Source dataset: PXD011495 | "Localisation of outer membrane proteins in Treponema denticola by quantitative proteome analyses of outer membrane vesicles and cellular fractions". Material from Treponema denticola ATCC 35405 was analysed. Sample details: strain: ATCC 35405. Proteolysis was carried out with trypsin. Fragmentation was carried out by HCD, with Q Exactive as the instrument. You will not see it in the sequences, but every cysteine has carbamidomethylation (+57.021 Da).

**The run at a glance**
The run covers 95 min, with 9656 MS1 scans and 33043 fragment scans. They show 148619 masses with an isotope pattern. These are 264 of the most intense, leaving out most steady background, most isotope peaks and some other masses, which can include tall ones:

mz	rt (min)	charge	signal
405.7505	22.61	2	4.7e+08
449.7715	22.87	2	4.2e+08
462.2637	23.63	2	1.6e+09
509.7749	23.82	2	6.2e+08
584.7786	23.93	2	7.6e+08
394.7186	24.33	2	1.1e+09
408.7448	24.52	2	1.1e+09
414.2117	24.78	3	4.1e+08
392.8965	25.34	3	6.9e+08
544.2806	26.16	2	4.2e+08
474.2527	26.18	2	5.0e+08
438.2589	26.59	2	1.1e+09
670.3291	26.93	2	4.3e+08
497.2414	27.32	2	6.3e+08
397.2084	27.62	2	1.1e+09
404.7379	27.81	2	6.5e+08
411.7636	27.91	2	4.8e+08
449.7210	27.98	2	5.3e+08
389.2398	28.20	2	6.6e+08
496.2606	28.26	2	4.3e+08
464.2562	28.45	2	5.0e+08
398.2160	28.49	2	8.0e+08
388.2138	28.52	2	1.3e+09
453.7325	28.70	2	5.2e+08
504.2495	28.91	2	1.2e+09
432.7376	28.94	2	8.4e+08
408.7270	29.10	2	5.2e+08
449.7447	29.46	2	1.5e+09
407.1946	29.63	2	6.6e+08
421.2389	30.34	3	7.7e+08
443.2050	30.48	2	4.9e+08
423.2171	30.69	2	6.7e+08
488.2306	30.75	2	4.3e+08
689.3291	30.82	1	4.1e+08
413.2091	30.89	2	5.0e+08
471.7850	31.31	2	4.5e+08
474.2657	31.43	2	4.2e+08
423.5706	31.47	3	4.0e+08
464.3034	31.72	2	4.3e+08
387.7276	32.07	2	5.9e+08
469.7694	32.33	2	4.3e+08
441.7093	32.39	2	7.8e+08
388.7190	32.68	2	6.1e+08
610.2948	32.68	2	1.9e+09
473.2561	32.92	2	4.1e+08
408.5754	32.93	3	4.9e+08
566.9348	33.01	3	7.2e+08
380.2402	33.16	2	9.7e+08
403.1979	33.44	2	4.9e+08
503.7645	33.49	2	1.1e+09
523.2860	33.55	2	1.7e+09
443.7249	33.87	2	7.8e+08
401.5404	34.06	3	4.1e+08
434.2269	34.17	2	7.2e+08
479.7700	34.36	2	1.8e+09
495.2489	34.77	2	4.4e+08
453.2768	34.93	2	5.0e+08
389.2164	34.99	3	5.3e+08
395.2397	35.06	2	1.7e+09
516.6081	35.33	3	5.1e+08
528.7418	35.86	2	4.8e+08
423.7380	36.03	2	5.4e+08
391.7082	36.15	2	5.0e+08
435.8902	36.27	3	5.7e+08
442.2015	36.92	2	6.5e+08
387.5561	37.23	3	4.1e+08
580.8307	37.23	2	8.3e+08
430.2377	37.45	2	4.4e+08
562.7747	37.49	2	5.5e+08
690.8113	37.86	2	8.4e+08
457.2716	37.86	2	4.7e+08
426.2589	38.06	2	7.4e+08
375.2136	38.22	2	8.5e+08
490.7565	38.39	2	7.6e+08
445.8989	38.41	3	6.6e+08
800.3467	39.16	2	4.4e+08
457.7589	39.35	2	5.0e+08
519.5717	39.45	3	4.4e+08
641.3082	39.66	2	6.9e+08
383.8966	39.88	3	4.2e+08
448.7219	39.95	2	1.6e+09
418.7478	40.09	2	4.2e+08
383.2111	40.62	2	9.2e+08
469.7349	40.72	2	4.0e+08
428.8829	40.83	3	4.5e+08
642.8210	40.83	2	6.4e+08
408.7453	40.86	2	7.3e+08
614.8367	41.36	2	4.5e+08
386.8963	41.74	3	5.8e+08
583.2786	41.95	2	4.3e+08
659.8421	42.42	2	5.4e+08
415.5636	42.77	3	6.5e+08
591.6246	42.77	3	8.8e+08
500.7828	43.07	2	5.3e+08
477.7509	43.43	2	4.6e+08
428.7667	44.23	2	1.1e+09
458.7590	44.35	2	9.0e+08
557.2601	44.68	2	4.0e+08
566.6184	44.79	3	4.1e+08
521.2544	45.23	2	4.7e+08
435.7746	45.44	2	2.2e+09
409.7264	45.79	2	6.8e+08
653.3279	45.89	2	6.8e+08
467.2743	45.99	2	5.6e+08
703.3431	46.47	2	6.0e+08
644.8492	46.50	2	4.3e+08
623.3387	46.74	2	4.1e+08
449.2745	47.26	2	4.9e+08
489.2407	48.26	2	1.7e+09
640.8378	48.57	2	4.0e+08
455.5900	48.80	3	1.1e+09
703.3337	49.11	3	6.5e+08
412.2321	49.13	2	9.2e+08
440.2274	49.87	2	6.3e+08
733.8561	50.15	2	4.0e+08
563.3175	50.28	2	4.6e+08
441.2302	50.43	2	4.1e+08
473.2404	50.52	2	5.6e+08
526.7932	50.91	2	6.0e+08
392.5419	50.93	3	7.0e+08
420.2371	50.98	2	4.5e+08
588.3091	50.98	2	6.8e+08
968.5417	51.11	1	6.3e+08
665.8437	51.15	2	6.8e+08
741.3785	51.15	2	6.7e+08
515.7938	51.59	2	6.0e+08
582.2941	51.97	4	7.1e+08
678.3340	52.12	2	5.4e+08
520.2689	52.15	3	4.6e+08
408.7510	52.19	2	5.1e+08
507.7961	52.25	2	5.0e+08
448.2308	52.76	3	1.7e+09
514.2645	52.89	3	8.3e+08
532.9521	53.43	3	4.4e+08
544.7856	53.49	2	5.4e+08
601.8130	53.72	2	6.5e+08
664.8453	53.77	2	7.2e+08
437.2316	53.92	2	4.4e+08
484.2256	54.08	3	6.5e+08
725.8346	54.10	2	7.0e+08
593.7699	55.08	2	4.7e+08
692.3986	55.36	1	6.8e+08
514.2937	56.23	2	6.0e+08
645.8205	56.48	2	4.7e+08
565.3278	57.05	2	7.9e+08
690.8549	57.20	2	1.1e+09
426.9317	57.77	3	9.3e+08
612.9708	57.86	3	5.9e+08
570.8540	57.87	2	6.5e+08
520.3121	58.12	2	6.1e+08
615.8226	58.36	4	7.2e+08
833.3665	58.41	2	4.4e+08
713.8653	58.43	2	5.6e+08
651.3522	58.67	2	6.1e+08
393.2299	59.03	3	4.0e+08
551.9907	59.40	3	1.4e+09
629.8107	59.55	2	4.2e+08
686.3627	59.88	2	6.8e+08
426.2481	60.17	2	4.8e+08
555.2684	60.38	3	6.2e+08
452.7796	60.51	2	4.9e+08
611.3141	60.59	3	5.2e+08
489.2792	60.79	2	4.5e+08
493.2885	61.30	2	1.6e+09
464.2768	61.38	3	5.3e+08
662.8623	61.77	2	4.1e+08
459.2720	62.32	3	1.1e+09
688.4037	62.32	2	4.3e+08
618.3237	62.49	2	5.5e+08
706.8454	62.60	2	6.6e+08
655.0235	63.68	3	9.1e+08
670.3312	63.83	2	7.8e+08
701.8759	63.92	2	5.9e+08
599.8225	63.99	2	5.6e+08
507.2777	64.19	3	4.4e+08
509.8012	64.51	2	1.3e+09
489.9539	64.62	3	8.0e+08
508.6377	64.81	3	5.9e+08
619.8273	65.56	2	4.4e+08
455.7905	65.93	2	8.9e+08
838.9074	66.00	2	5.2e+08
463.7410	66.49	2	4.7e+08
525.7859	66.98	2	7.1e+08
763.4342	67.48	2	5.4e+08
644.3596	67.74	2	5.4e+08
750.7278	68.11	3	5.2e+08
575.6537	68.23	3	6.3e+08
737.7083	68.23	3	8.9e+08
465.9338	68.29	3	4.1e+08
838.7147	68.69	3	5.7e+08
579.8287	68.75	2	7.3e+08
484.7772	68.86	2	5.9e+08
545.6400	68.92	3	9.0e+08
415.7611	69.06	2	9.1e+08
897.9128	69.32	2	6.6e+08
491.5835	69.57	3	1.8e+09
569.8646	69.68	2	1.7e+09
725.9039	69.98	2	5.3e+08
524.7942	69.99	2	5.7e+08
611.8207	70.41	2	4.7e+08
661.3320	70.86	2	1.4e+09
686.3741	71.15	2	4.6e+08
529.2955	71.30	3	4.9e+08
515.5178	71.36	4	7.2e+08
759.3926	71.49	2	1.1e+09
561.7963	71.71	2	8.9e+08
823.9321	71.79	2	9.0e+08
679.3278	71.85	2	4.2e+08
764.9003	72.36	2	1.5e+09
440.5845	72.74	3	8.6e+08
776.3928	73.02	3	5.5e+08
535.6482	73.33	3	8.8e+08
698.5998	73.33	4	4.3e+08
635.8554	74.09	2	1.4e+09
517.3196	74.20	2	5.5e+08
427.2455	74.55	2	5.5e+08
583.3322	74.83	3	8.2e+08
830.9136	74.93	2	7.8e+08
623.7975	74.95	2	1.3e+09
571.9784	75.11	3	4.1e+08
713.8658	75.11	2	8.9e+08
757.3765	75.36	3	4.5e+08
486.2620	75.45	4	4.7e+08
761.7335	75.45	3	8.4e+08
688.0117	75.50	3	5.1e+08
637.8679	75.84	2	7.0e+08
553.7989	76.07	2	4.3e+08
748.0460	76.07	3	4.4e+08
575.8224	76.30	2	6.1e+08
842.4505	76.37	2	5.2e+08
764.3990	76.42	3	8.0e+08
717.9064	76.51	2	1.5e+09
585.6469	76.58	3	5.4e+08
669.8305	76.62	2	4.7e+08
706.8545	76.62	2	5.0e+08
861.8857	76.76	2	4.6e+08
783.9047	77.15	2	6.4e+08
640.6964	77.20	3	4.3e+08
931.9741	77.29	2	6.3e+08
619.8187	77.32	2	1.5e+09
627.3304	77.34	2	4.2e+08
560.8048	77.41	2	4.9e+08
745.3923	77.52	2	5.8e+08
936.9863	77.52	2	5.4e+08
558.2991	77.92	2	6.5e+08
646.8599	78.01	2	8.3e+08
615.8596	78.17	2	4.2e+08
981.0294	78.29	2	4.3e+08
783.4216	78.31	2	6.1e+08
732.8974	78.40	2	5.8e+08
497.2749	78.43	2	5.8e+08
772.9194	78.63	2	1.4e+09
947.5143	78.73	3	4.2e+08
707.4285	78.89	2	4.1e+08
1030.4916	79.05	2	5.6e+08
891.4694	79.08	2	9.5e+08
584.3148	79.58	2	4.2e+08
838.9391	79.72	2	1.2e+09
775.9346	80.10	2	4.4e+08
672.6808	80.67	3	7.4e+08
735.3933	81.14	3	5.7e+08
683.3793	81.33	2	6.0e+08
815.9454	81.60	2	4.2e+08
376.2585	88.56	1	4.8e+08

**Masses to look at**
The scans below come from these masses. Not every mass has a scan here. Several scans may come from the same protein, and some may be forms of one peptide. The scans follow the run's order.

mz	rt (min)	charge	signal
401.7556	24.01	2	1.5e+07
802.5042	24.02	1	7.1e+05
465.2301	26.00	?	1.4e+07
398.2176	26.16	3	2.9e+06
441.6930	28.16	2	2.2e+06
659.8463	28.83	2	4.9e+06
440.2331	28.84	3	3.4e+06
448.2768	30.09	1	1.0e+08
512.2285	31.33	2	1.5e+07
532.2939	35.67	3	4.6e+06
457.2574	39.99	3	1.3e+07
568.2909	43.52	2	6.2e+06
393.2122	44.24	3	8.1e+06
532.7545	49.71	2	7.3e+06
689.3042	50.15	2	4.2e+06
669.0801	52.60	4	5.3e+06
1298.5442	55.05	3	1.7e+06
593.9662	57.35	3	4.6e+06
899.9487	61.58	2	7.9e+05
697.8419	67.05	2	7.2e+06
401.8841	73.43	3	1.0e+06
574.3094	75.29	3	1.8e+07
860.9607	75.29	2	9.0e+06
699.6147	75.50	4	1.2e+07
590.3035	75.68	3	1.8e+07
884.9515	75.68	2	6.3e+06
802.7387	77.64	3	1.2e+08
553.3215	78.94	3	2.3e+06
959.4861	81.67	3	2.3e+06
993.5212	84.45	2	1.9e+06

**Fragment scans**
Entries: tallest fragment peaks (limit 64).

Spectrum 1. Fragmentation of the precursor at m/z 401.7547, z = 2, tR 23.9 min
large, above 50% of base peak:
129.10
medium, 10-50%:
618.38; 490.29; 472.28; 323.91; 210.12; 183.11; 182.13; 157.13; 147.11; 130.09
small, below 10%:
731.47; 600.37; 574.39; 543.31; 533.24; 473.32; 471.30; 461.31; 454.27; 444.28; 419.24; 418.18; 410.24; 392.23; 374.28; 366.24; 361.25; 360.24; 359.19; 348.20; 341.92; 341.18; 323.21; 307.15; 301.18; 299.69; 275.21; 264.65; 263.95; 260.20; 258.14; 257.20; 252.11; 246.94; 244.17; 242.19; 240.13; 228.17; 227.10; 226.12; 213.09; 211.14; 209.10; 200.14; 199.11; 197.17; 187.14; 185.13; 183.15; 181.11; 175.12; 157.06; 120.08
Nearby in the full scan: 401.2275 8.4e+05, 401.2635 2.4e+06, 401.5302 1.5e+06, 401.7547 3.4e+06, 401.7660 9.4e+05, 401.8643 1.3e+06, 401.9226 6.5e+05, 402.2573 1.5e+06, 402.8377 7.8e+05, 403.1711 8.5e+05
Assignment: ALKETIK
Estimated confidence: fairly confident, 95%
Competing matches: n/a
Protein: Lipoprotein, putative (TDE_0939, Q73P60)
Assignments:
- y1-H2O, 129.10
- y1-NH3, 130.09
- y1, 147.11
- a2, 157.13
- b2, 185.13
- y2-H2O, 242.19
- y2, 260.20
- y5-NH3^2+, 301.18
- int KET-H2O, 341.18
- int KET, 359.19
- y3, 361.25
- y6^2+, 366.24
- y4-H2O, 472.28
- y4, 490.29
- b5, 543.31
- y5-H2O, 600.37
- y5, 618.38
- y6, 731.47

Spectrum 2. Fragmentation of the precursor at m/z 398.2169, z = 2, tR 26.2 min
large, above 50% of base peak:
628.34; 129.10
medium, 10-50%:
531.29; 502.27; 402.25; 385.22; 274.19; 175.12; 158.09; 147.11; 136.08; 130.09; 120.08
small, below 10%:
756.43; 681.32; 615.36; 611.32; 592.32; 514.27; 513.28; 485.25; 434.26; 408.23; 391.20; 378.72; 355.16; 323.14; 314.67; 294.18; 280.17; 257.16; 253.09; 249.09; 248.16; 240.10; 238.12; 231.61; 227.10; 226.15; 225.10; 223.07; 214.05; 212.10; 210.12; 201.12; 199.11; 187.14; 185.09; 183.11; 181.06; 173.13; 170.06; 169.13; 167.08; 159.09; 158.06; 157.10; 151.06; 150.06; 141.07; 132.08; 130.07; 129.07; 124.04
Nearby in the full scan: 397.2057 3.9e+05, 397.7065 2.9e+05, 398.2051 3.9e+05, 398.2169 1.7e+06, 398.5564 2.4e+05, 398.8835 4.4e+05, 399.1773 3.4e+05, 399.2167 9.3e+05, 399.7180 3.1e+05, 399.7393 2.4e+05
Assignment: TM(ox)ISVTK
Estimated confidence: tentative, 60%
Competing matches: n/a
Protein: Sulfatase-modifying factor enzyme-like domain-containing protein (TDE_2145, Q73KS2), if the peptide is right
Assignments:
- y1-H2O, 129.10
- y1-NH3, 130.09
- y1, 147.11
- b2-CH4SO, 185.09
- y2, 248.16
- b2, 249.09
- y4, 434.26

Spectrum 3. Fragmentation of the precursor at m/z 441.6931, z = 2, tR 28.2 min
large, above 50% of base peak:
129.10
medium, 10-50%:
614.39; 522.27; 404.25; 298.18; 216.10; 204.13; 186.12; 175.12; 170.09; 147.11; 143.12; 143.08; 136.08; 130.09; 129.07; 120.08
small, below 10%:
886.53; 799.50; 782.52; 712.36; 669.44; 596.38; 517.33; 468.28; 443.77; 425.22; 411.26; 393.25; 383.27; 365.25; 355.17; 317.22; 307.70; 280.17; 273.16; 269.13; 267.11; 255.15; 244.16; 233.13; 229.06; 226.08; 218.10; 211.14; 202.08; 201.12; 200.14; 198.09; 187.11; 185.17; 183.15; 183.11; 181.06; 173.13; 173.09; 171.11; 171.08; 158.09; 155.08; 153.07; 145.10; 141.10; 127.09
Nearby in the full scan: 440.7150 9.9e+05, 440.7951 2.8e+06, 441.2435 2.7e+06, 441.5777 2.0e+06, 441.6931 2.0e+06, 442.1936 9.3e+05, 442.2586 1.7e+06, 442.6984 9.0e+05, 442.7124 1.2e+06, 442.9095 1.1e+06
Assignment: NMDPYSR
Estimated confidence: fairly confident, 90%
Competing matches: n/a
Protein: Sulfatase-modifying factor enzyme-like domain-containing protein (TDE_2145, Q73KS2)
Assignments:
- immonium Y, 136.08
- y1-NH3, 158.09
- y1, 175.12
- a2, 218.10
- b2-NH3, 229.06
- y3, 425.22
- y4, 522.27

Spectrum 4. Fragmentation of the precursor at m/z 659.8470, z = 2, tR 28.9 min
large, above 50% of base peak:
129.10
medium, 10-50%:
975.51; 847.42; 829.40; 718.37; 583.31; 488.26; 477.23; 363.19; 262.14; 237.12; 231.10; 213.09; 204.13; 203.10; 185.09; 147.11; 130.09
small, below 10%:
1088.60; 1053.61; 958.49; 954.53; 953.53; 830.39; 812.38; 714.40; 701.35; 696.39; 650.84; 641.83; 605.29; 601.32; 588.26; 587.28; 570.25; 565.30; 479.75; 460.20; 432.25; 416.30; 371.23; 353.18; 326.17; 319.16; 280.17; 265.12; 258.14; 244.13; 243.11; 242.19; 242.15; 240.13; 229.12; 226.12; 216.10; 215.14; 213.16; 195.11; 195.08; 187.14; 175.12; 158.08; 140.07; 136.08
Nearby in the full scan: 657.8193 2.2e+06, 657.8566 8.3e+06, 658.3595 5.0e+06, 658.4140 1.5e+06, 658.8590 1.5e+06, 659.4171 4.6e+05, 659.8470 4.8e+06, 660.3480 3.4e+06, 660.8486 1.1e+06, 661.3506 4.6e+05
Assignment: ETIKELQNTDK
Estimated confidence: confident, 99%
Competing matches: n/a
Protein: Lipoprotein, putative (TDE_0939, Q73P60)
Assignments:
- y1-H2O, 129.10
- y1-NH3, 130.09
- y1, 147.11
- int TI-CO, 187.14
- a2, 203.10
- b2-H2O, 213.09
- int TI, 215.14
- int NT, 216.10
- b2, 231.10
- int KE-H2O, 240.13
- int LQ, 242.15
- int IK, 242.19
- int QN, 243.11
- y2-H2O, 244.13
- int KE, 258.14
- y2, 262.14
- b3-H2O, 326.17
- y3, 363.19
- int IKE, 371.23
- y4-NH3, 460.20
- y4, 477.23
- y8-NH3^2+, 479.75
- y8^2+, 488.26
- b5-H2O, 583.31
- y5-H2O, 587.28
- y5-NH3, 588.26
- b5, 601.32
- y5, 605.29
- prec-H2O^2+, 650.84
- b6-H2O, 696.39
- y6-NH3, 701.35
- b6, 714.40
- y6, 718.37
- y7-H2O, 829.40
- y7-NH3, 830.39
- y7, 847.42
- y8-NH3, 958.49
- y8, 975.51
- y9, 1088.60

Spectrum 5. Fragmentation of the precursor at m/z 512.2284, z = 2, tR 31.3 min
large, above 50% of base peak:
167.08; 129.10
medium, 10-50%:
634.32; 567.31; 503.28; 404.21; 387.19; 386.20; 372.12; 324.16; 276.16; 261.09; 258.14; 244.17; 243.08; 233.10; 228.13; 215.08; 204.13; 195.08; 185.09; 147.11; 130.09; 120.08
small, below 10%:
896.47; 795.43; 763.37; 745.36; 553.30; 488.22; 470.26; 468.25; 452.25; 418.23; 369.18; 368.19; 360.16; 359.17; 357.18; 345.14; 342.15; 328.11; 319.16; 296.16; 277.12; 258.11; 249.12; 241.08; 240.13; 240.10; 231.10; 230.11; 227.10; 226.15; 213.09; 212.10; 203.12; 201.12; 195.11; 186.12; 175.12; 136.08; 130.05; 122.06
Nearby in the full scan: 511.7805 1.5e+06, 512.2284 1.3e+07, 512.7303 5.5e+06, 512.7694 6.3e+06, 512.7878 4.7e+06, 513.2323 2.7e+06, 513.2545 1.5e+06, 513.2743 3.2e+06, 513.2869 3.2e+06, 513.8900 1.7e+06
Assignment: EMEMVQEK
Estimated confidence: confident, 99%
Competing matches: n/a
Protein: Lipoprotein, putative (TDE_0939, Q73P60)
Assignments:
- y1-H2O, 129.10
- y1-NH3, 130.09
- y1, 147.11
- a2, 233.10
- b2-H2O, 243.08
- y2-H2O, 258.14
- b2, 261.09
- y2, 276.16
- int EMV-H2O, 342.15
- int VQE, 357.18
- int MVQ, 359.17
- int EMV, 360.16
- b3-H2O, 372.12
- y3-H2O, 386.20
- y3-NH3, 387.19
- y3, 404.21
- int EMVQ, 488.22
- y4, 503.28
- y5, 634.32
- y6-H2O, 745.36
- y6, 763.37

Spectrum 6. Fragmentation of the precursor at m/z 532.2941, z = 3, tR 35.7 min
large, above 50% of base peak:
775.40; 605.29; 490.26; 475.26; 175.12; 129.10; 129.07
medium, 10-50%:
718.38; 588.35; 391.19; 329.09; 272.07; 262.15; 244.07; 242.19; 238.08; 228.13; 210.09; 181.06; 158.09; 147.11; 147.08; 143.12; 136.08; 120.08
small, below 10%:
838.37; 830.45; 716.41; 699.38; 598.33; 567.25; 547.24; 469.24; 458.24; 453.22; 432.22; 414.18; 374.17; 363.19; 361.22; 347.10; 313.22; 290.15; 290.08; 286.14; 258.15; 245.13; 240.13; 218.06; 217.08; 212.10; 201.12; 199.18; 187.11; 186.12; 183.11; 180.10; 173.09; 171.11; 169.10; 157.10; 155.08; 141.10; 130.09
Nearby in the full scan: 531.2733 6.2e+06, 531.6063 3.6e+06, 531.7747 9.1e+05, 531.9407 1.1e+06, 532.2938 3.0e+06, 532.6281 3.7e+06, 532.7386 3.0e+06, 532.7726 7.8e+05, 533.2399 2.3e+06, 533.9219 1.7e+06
Assignment: IKAPSGPNNQINVSR
Estimated confidence: confident, 99%
Competing matches: n/a
Protein: Lipoprotein (TDE_1983, Q73L82)
Assignments:
- y1-NH3, 158.09
- y1, 175.12
- b2, 242.19
- y2-NH3, 245.13
- y2, 262.15
- b3, 313.22
- y3, 361.22
- y4-NH3, 458.24
- y4, 475.26
- int PSGPNN, 567.25
- y5, 588.35
- y6-NH3, 699.38
- y6, 716.41
- y7, 830.45
Another precursor seems to contribute: ECGLDVTDR (2+, m/z 532.74): b2 290.08, y2 290.15, b3 347.10, y3 391.19, y4 490.26, y5 605.29, y6 718.38, y7 775.40

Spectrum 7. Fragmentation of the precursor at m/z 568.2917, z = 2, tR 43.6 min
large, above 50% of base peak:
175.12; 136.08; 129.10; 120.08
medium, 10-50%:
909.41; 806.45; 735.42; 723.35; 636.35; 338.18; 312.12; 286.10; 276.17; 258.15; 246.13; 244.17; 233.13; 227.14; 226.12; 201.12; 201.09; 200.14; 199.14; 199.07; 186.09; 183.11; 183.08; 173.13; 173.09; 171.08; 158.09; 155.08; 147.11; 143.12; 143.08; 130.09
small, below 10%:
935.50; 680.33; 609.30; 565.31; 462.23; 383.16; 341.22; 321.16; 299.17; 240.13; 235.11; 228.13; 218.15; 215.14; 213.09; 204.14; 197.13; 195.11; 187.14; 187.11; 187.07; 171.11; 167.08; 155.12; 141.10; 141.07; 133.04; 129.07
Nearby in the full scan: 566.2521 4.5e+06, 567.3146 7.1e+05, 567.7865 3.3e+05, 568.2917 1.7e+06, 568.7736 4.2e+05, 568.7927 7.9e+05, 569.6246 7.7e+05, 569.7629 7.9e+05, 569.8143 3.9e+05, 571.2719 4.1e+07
Assignment: EAEAVANIYR
Estimated confidence: confident, 99%
Competing matches: n/a
Protein: Phospholipase C/D domain-containing protein (TDE_1263, Q73N92)
Assignments:
- immonium Y, 136.08
- y1-NH3, 158.09
- a2, 173.09
- y1, 175.12
- b2-H2O, 183.08
- b2, 201.09
- int ANI, 299.17
- b3-H2O, 312.12
- y2-NH3, 321.16
- y2, 338.18
- b4-H2O, 383.16
- y4, 565.31
- y5, 636.35
- y6, 735.42
- y7, 806.45
- y8, 935.50

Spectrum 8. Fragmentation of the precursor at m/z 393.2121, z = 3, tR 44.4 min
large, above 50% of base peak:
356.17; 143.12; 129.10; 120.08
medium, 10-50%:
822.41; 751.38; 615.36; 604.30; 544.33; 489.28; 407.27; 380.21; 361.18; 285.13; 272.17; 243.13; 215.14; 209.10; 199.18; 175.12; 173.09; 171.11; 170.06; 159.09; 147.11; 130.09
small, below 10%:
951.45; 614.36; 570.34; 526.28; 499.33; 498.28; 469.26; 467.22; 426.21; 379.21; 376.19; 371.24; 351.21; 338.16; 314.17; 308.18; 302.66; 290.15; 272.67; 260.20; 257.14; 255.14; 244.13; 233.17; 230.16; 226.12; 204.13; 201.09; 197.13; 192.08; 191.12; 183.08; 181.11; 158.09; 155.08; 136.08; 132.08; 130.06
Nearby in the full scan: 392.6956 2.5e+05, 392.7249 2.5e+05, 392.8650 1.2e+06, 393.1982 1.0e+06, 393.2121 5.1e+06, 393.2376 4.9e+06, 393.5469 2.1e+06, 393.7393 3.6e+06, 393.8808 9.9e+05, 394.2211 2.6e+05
Assignment: ILEAFDKADR
Estimated confidence: confident, 99%
Competing matches: n/a
Protein: Lipoprotein, putative (TDE_0939, Q73P60)
Assignments:
- immonium F, 120.08
- y1-NH3, 158.09
- y1, 175.12
- a2, 199.18
- y2, 290.15
- y5^2+, 302.66
- int LEA, 314.17
- y3, 361.18
- y6^2+, 376.19
- y8-H2O^2+, 467.22
- y4, 489.28
- y5, 604.30
- y6, 751.38
- y7, 822.41
- y8, 951.45
Another precursor seems to contribute: GLAHFLK (2+, m/z 393.24): y1 147.11, b2 171.11, y2 260.20, b4 379.21, y3 407.27, b5 526.28, y5 615.36

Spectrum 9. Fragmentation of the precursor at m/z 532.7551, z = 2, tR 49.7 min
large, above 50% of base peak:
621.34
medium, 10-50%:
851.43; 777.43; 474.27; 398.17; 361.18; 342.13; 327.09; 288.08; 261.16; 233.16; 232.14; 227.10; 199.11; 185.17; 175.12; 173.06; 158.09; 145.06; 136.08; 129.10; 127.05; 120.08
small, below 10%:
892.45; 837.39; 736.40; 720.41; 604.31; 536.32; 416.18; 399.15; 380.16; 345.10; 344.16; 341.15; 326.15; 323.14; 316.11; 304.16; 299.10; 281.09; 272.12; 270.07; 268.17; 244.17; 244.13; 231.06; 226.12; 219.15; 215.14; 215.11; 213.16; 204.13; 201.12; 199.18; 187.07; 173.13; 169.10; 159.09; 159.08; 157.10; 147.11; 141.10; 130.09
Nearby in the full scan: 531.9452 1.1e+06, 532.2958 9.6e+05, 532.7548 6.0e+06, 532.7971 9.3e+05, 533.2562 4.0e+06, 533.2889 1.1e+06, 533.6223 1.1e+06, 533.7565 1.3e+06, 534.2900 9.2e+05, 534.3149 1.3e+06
Assignment: GDDGVFLEGR
Estimated confidence: confident, 99%
Competing matches: n/a
Protein: Sulfatase-modifying factor enzyme-like domain-containing protein (TDE_2145, Q73KS2)
Assignments:
- immonium F, 120.08
- int GV-CO, 129.10
- a2, 145.06
- int GV, 157.10
- y1-NH3, 158.09
- int EG-CO, 159.08
- b2, 173.06
- y1, 175.12
- int EG, 187.07
- y2-NH3, 215.11
- int DD, 231.06
- y2, 232.14
- int FL-CO, 233.16
- int FL, 261.16
- b3-H2O, 270.07
- int DGV, 272.12
- b3, 288.08
- int GVF, 304.16
- b4-H2O, 327.09
- y3-NH3, 344.16
- b4, 345.10
- y3, 361.18
- y4, 474.27
- y5-NH3, 604.31
- y5, 621.34
- y6, 720.41
- y7, 777.43
- y8, 892.45

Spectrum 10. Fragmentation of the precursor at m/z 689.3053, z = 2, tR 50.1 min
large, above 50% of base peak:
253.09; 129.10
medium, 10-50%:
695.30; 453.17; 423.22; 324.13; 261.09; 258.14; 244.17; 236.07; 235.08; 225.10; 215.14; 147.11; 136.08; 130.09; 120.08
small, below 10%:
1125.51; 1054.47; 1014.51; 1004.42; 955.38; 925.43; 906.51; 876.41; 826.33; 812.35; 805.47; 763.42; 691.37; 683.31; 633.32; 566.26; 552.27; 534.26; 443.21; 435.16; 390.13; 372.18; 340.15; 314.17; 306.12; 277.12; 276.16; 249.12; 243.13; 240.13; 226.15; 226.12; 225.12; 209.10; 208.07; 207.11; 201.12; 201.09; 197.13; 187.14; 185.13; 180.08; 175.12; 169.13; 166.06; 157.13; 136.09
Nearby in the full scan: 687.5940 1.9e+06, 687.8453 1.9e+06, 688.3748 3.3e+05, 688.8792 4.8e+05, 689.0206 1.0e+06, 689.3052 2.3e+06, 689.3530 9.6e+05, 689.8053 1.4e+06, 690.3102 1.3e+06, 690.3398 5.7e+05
Assignment: DHAEIEMEFEK
Estimated confidence: confident, 99%
Competing matches: n/a
Protein: Phospholipase C/D domain-containing protein (TDE_1263, Q73N92)
Assignments:
- immonium F, 120.08
- y1-H2O, 129.10
- y1-NH3, 130.09
- y1, 147.11
- int AE, 201.09
- int HA, 209.10
- int EI-CO, 215.14
- a2, 225.10
- int EI-H2O, 225.12
- b2-H2O, 235.08
- int EI, 243.13
- int EF-CO, 249.12
- b2, 253.09
- y2-H2O, 258.14
- int EM, 261.09
- y2, 276.16
- int EF, 277.12
- b3-H2O, 306.12
- int AEI, 314.17
- b3, 324.13
- int EIE, 372.18
- int EME, 390.13
- y3, 423.22
- b4-H2O, 435.16
- int AEIE, 443.21
- b4, 453.17
- y4-H2O, 534.26
- y4, 552.27
- b5, 566.26
- y5, 683.31
- b6, 695.30
- y6, 812.35
- b7, 826.33
- y7, 925.43
- b8, 955.38
- y8, 1054.47
- y9, 1125.51

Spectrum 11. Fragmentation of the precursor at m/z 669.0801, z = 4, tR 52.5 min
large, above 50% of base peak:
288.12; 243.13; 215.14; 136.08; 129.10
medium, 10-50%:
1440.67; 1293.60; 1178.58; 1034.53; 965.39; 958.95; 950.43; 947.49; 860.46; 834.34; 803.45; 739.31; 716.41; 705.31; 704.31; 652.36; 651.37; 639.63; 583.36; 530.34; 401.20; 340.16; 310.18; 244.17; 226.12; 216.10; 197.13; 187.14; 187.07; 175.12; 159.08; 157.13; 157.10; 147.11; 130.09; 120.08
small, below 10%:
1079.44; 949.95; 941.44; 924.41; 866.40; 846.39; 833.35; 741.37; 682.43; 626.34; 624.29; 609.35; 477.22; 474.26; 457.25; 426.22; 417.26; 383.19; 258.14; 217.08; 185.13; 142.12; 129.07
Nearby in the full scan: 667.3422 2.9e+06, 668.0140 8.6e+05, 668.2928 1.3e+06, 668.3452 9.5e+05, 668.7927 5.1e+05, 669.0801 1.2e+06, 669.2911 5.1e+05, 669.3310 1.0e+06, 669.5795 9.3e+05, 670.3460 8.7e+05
Assignment: IEITGEIPQNHFDGSSSGSGELNKR via the M+1 peak
Estimated confidence: confident, 99%
Competing matches: n/a
Protein: Lipoprotein (TDE_1983, Q73L82)
Assignments:
- immonium F, 120.08
- int TG, 159.08
- y1, 175.12
- int GE, 187.07
- a2, 215.14
- int PQ, 226.12
- b2, 243.13
- int TGE, 288.12
- int PQN, 340.16
- int EITG, 401.20
- y3, 417.26
- int PQNH, 477.22
- y4, 530.34
- int PQNHF, 624.29
- y18^3+, 639.63
- y6, 716.41
- int PQNHFD, 739.31
- y7, 803.45
- y16^2+, 846.39
- y8, 860.46
- y9, 947.49
- y18-H2O^2+, 949.95
- y18-NH3^2+, 950.43
- y18^2+, 958.95
- y10, 1034.53
- y12, 1178.58
- y13, 1293.60
- y14, 1440.67

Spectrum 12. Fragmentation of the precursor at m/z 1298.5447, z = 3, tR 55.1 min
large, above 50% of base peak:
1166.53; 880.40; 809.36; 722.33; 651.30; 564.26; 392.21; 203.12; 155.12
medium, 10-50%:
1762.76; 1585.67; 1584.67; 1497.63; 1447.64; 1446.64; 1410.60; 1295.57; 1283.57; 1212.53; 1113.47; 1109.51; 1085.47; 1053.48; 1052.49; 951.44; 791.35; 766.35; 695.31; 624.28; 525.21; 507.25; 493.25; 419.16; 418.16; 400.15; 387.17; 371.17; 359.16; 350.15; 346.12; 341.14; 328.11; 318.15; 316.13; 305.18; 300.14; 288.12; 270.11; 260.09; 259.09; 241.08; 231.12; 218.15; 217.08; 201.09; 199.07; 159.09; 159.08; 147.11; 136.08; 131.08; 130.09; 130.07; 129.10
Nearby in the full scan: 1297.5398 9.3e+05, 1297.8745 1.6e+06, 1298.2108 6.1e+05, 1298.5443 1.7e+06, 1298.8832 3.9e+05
Assignment: none found

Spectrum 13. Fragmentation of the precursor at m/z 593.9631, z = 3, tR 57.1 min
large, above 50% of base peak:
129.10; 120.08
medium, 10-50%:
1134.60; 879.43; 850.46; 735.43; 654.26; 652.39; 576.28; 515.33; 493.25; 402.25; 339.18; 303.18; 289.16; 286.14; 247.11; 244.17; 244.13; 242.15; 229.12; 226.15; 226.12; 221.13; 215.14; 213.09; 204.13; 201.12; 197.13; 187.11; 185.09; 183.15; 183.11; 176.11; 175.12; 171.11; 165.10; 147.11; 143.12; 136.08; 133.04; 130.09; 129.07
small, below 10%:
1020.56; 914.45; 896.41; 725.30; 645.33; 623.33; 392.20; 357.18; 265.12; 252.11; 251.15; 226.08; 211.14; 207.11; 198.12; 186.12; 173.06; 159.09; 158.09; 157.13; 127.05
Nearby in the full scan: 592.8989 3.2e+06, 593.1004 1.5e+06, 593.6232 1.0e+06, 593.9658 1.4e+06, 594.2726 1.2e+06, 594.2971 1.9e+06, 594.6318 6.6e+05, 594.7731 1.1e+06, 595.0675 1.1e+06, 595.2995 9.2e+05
Assignment: AGLDPQNGIDM(ox)HLLNR
Estimated confidence: fairly confident, 90%
Competing matches: n/a
Protein: Lipoprotein, putative (TDE_0939, Q73P60)
Assignments:
- b2, 129.07
- y1-NH3, 158.09
- y1, 175.12
- b3, 242.15
- y2, 289.16
- b4, 357.18
- y3, 402.25
- y4, 515.33
- y5, 652.39
- y6-CH4SO, 735.43
- y7-CH4SO, 850.46
- y7, 914.45
- y9-CH4SO, 1020.56
- y10-CH4SO, 1134.60

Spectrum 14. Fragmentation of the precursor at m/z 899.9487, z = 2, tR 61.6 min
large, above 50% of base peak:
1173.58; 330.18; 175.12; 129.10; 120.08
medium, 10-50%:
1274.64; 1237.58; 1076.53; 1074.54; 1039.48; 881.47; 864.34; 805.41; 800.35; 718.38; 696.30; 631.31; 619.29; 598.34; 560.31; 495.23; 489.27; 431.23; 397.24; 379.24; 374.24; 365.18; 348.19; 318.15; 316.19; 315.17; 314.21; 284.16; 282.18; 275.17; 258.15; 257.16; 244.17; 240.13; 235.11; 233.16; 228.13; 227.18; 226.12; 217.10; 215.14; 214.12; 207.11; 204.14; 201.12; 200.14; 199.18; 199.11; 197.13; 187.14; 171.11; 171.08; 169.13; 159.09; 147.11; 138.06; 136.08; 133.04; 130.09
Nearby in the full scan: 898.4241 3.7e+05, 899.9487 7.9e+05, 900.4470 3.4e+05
Assignment: FSLITPTSM(ox)SSAADVQK
Estimated confidence: confident, 99%
Competing matches: n/a
Protein: Lipoprotein (TDE_1983, Q73L82)
Assignments:
- immonium F, 120.08
- y1-H2O, 129.10
- y1-NH3, 130.09
- y1, 147.11
- a2, 207.11
- b2-H2O, 217.10
- b2, 235.11
- y2-H2O, 257.16
- y2-NH3, 258.15
- y2, 275.17
- int SLI, 314.21
- b3-H2O, 330.18
- b3, 348.19
- y3, 374.24
- y4, 489.27
- y5, 560.31
- y12^2+, 619.29
- y7, 718.38
- y8, 805.41
- y10, 1039.48
- y11-CH4SO, 1076.53
- y12-CH4SO, 1173.58
- y12, 1237.58
- y13-CH4SO, 1274.64

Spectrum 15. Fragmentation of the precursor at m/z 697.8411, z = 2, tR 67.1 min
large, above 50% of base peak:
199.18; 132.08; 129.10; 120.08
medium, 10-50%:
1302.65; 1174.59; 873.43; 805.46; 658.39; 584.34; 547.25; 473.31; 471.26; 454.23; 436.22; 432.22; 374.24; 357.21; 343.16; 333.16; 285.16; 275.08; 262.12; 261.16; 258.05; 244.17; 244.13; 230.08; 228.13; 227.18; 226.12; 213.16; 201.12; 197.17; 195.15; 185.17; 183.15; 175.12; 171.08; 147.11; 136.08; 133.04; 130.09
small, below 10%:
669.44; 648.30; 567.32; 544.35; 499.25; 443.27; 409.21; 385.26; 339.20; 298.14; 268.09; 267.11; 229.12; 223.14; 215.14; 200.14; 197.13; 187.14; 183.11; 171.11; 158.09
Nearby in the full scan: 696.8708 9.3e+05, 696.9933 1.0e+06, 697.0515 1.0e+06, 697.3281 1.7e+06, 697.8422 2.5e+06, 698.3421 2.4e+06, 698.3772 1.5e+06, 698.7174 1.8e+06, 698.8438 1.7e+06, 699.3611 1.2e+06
Assignment: NCTDVFNAVLNK
Estimated confidence: confident, 99%
Competing matches: n/a
Protein: Phospholipase C/D domain-containing protein (TDE_1263, Q73N92)
Assignments:
- immonium F, 120.08
- y1-H2O, 129.10
- y1-NH3, 130.09
- immonium C(cam), 133.04
- y1, 147.11
- y2-NH3, 244.13
- b2-NH3, 258.05
- y2, 261.16
- b2, 275.08
- int NAV, 285.16
- int FNA, 333.16
- y3-NH3, 357.21
- y3, 374.24
- int VFNA, 432.22
- y4, 473.31
- y5, 544.35
- y6, 658.39
- y7, 805.46
Another precursor seems to contribute: IIILAEHQSTINENMPLR (3+, m/z 698.05): y1 175.12, b2 227.18, y3 385.26, y7 873.43, y10 1174.59, y11 1302.65

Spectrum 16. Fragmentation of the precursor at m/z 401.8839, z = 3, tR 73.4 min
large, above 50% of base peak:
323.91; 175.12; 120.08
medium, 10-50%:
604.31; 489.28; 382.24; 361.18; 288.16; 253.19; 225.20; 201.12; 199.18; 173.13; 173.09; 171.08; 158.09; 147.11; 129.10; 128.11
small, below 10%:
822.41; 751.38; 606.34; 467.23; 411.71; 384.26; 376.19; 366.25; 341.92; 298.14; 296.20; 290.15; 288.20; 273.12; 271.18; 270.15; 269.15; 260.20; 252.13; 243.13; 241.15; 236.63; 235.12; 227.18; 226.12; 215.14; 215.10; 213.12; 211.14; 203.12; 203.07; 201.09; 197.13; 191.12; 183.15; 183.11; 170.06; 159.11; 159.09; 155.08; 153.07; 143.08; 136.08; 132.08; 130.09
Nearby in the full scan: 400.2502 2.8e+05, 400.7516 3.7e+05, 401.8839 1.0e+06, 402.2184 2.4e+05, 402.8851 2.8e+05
Against scan 8, this peptide measures about 26.02 Da heavier. Recurring here: scan 8's y1, y2, y3, y4, y5, y6, y6^2+ and y7.
Assignment: (+26)-ILEAFDKADR
Estimated confidence: fairly confident, 85%
Competing matches: n/a
Protein: Lipoprotein, putative (TDE_0939, Q73P60)
Assignments:
- immonium F, 120.08
- y1-NH3, 158.09
- int EA-CO, 173.09
- y1, 175.12
- int EA, 201.09
- int LE-CO, 215.14
- a2, 225.20
- y4-NH3^2+, 236.63
- int LE, 243.13
- b2, 253.19
- y2-NH3, 273.12
- y2, 290.15
- y3, 361.18
- y6^2+, 376.19
- b3, 382.24
- y7^2+, 411.71
- y8-H2O^2+, 467.23
- y4, 489.28
- y5, 604.31
- y6, 751.38
- y7, 822.41

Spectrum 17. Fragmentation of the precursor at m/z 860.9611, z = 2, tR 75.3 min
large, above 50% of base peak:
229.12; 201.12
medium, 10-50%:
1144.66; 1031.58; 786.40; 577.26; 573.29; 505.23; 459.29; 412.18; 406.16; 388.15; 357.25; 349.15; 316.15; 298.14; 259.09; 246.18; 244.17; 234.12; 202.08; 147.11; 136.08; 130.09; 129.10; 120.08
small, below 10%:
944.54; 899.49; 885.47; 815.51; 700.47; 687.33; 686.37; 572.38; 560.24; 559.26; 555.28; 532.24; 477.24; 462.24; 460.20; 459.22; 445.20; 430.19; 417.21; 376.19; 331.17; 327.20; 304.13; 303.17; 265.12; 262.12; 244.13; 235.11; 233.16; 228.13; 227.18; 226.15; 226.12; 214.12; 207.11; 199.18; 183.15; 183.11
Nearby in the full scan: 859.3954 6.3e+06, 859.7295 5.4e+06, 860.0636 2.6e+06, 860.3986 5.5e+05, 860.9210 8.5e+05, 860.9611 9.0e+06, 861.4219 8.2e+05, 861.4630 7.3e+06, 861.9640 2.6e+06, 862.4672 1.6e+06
Assignment: DLSNFLSEDKINVVK
Estimated confidence: confident, 99%
Competing matches: n/a
Protein: Lipoprotein, putative (TDE_0939, Q73P60)
Assignments:
- immonium F, 120.08
- y1-H2O, 129.10
- y1-NH3, 130.09
- y1, 147.11
- a2, 201.12
- int SN, 202.08
- int NV, 214.12
- int IN, 228.13
- b2, 229.12
- int NF-CO, 234.12
- int DK, 244.13
- y2, 246.18
- int NF, 262.12
- b3-H2O, 298.14
- b3, 316.15
- int INV, 327.20
- int SNF, 349.15
- b4-H2O, 412.18
- b4, 430.19
- y4, 459.29
- int SEDK, 460.20
- int LSNF, 462.24
- int FLSE, 477.24
- b5-H2O, 559.26
- b5-NH3, 560.24
- y5, 572.38
- b5, 577.26
- y6, 700.47
- y8, 944.54
- y9, 1031.58
- y10, 1144.66

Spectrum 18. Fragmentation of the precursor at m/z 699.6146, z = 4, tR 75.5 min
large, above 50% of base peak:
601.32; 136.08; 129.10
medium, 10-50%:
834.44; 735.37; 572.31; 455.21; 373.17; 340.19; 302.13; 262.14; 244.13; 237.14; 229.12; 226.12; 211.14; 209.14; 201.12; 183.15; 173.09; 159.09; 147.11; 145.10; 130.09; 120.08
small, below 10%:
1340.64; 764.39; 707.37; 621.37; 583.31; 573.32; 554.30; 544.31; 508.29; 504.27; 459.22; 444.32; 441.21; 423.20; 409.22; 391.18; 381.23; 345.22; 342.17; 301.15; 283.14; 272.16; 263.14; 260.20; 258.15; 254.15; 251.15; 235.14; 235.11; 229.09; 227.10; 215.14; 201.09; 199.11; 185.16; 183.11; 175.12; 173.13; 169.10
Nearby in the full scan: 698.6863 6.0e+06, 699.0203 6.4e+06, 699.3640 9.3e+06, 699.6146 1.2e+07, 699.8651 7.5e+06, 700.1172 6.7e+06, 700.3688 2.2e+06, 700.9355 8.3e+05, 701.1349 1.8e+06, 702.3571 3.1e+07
Assignment: KGDASIYVLGTIHVADKDFYPLEDK via the M+1 peak
Estimated confidence: confident, 99%
Competing matches: n/a
Protein: Lipoprotein, putative (TDE_0939, Q73P60)
Assignments:
- immonium F, 120.08
- y1-H2O, 129.10
- y1-NH3, 130.09
- immonium Y, 136.08
- y1, 147.11
- b2-NH3, 169.10
- int SI-CO, 173.13
- int SI-H2O, 183.11
- int PL-CO, 183.15
- int SI, 201.12
- int HV-CO, 209.14
- int PL, 211.14
- int TI, 215.14
- int YV-CO, 235.14
- int HV, 237.14
- y2-H2O, 244.13
- int IH, 251.15
- int ASI-H2O, 254.15
- y2, 262.14
- int YV, 263.14
- int ASI, 272.16
- b3-H2O, 283.14
- b3, 301.15
- int PLE, 340.19
- y3-H2O, 373.17
- y3, 391.18
- int GTIH, 409.22
- int HVAD, 423.20
- b5-H2O, 441.21
- int PLED, 455.21
- b5, 459.22
- y4, 504.27
- a6, 544.31
- b6-H2O, 554.30
- b6, 572.31
- y5-H2O, 583.31
- y5, 601.32
- a7, 707.37
- b7, 735.37
- y6, 764.39
- b8, 834.44
- y11, 1340.64

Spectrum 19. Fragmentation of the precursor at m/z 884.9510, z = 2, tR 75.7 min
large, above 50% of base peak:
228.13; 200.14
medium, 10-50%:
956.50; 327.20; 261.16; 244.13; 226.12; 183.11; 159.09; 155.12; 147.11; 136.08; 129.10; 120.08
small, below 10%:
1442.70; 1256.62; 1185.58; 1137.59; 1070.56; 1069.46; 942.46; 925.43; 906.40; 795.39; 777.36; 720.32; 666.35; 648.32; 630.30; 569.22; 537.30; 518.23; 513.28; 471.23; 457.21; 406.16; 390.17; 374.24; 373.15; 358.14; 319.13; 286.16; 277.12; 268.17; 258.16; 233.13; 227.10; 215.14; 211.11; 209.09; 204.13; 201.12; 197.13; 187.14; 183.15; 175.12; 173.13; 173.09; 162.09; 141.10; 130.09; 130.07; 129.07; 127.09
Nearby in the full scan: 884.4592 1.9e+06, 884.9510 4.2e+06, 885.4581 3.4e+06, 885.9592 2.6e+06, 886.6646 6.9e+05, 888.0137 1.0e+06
Assignment: NIVWADKFEEYLNK
Estimated confidence: confident, 99%
Competing matches: n/a
Protein: Lipoprotein, putative (TDE_0939, Q73P60)
Assignments:
- immonium F, 120.08
- y1-H2O, 129.10
- y1-NH3, 130.09
- immonium Y, 136.08
- y1, 147.11
- immonium W, 159.09
- a2, 200.14
- b2-NH3, 211.11
- b2, 228.13
- y2-NH3, 244.13
- int VW-CO, 258.16
- y2, 261.16
- int FE, 277.12
- int VW, 286.16
- b3, 327.20
- int WAD, 373.15
- y3, 374.24
- int FEE, 406.16
- b4, 513.28
- y4, 537.30
- int FEEY, 569.22
- y5, 666.35
- y6, 795.39
- y7-NH3, 925.43
- y7, 942.46
- b8-H2O, 956.50
- y8, 1070.56
- y9, 1185.58
- y10, 1256.62
- y11, 1442.70

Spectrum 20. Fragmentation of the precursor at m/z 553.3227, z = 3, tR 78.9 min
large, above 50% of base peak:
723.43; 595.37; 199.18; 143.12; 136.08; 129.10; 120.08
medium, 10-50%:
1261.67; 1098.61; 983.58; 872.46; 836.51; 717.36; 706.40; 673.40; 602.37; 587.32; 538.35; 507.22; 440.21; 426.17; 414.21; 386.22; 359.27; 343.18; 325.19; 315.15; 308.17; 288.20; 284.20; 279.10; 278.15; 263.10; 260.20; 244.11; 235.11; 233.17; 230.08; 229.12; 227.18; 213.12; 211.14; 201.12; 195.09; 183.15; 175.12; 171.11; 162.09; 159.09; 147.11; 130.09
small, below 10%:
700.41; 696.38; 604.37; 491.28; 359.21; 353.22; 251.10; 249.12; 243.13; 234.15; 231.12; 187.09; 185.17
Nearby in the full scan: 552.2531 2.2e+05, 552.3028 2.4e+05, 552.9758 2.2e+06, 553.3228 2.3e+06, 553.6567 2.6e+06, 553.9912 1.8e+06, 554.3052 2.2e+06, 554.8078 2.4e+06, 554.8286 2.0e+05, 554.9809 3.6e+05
Assignment: ILGLYDFLQGHIIR
Estimated confidence: fairly confident, 90%
Competing matches: n/a
Protein: Phospholipase C/D domain-containing protein (TDE_1263, Q73N92)
Assignments:
- immonium F, 120.08
- immonium Y, 136.08
- y1, 175.12
- a2, 199.18
- b2, 227.18
- b3, 284.20
- y2, 288.20
- int GHI, 308.17
- int YDF, 426.17
- y4, 538.35
- y5, 595.37
- y6-NH3, 706.40
- y6, 723.43
- y7, 836.51
- y8, 983.58
- y9, 1098.61
- y10, 1261.67

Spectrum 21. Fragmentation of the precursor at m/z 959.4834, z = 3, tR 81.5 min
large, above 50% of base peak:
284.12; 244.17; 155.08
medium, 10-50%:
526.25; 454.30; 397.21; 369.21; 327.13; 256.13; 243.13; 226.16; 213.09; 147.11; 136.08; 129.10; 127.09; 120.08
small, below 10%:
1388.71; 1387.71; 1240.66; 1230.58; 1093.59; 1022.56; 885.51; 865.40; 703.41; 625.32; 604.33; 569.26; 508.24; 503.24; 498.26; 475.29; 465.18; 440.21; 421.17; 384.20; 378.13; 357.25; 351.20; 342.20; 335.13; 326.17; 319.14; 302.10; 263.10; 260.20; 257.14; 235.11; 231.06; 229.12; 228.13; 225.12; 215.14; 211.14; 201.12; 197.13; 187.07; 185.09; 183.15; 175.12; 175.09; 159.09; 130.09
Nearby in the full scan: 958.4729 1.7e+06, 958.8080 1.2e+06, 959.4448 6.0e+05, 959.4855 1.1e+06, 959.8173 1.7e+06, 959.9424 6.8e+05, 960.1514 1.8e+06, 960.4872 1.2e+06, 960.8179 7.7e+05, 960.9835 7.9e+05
Assignment: unknown

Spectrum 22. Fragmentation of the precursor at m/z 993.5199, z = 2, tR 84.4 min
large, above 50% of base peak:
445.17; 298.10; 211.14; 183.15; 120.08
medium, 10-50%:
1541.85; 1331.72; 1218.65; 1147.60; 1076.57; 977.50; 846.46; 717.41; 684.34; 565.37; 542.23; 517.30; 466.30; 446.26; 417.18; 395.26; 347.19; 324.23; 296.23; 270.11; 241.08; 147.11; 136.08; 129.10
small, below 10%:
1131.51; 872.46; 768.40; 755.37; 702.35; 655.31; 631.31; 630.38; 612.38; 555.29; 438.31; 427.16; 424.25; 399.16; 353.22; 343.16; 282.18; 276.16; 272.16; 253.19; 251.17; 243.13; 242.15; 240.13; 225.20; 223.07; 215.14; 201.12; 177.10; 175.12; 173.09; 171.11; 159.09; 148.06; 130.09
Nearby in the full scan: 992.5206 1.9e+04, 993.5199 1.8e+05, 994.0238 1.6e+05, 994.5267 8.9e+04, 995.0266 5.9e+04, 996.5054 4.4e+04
Assignment: no peptide assigned

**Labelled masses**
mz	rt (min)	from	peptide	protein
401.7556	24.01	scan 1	ALKETIK	Lipoprotein, putative (Q73P60)
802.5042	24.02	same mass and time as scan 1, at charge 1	ALKETIK	Lipoprotein, putative (Q73P60)
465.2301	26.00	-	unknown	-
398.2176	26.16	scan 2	TM(ox)ISVTK (uncertain)	Sulfatase-modifying factor enzyme-like domain-containing protein (Q73KS2), if the peptide is right
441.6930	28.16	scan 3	NMDPYSR	Sulfatase-modifying factor enzyme-like domain-containing protein (Q73KS2)
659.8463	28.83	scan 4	ETIKELQNTDK	Lipoprotein, putative (Q73P60)
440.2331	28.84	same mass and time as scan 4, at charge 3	ETIKELQNTDK	Lipoprotein, putative (Q73P60)
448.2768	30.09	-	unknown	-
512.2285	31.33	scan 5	EMEMVQEK	Lipoprotein, putative (Q73P60)
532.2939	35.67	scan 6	IKAPSGPNNQINVSR	Lipoprotein (Q73L82)
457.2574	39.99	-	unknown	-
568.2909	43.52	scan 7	EAEAVANIYR	Phospholipase C/D domain-containing protein (Q73N92)
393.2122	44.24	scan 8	ILEAFDKADR	Lipoprotein, putative (Q73P60)
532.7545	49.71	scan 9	GDDGVFLEGR	Sulfatase-modifying factor enzyme-like domain-containing protein (Q73KS2)
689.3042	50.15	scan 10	DHAEIEMEFEK	Phospholipase C/D domain-containing protein (Q73N92)
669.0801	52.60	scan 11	IEITGEIPQNHFDGSSSGSGELNKR via the M+1 peak	Lipoprotein (Q73L82)
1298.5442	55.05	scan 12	unknown	-
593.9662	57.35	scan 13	AGLDPQNGIDM(ox)HLLNR	Lipoprotein, putative (Q73P60)
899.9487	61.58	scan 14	FSLITPTSM(ox)SSAADVQK	Lipoprotein (Q73L82)
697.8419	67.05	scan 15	NCTDVFNAVLNK	Phospholipase C/D domain-containing protein (Q73N92)
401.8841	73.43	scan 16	(+26)-ILEAFDKADR	Lipoprotein, putative (Q73P60)
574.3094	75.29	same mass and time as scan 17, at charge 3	DLSNFLSEDKINVVK	Lipoprotein, putative (Q73P60)
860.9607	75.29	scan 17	DLSNFLSEDKINVVK	Lipoprotein, putative (Q73P60)
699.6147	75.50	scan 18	KGDASIYVLGTIHVADKDFYPLEDK via the M+1 peak	Lipoprotein, putative (Q73P60)
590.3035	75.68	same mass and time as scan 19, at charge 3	NIVWADKFEEYLNK	Lipoprotein, putative (Q73P60)
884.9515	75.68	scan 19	NIVWADKFEEYLNK	Lipoprotein, putative (Q73P60)
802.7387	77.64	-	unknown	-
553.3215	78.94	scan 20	ILGLYDFLQGHIIR	Phospholipase C/D domain-containing protein (Q73N92)
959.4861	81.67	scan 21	unknown	-
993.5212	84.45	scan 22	unknown	-

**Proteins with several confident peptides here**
- Scans 1, 4, 5, 8, 13, 16, 17, 18 and 19: 8 peptides of Lipoprotein, putative (TDE_0939, Q73P60). These scans cover residues 54-88, 98-105, 121-135, 166-181, 211-224 and 268-281 of its 311 residues.
- Scans 3 and 9: 2 peptides of Sulfatase-modifying factor enzyme-like domain-containing protein (TDE_2145, Q73KS2). These scans cover residues 13-19 and 71-80 of its 366 residues. Scan 2 may belong here too.
- Scans 6, 11 and 14: 3 peptides of Lipoprotein (TDE_1983, Q73L82). These scans cover residues 82-98, 467-481 and 757-781 of its 987 residues.
- Scans 7, 10, 15 and 20: 4 peptides of Phospholipase C/D domain-containing protein (TDE_1263, Q73N92). These scans cover residues 49-60, 100-110, 135-144 and 186-199 of its 250 residues.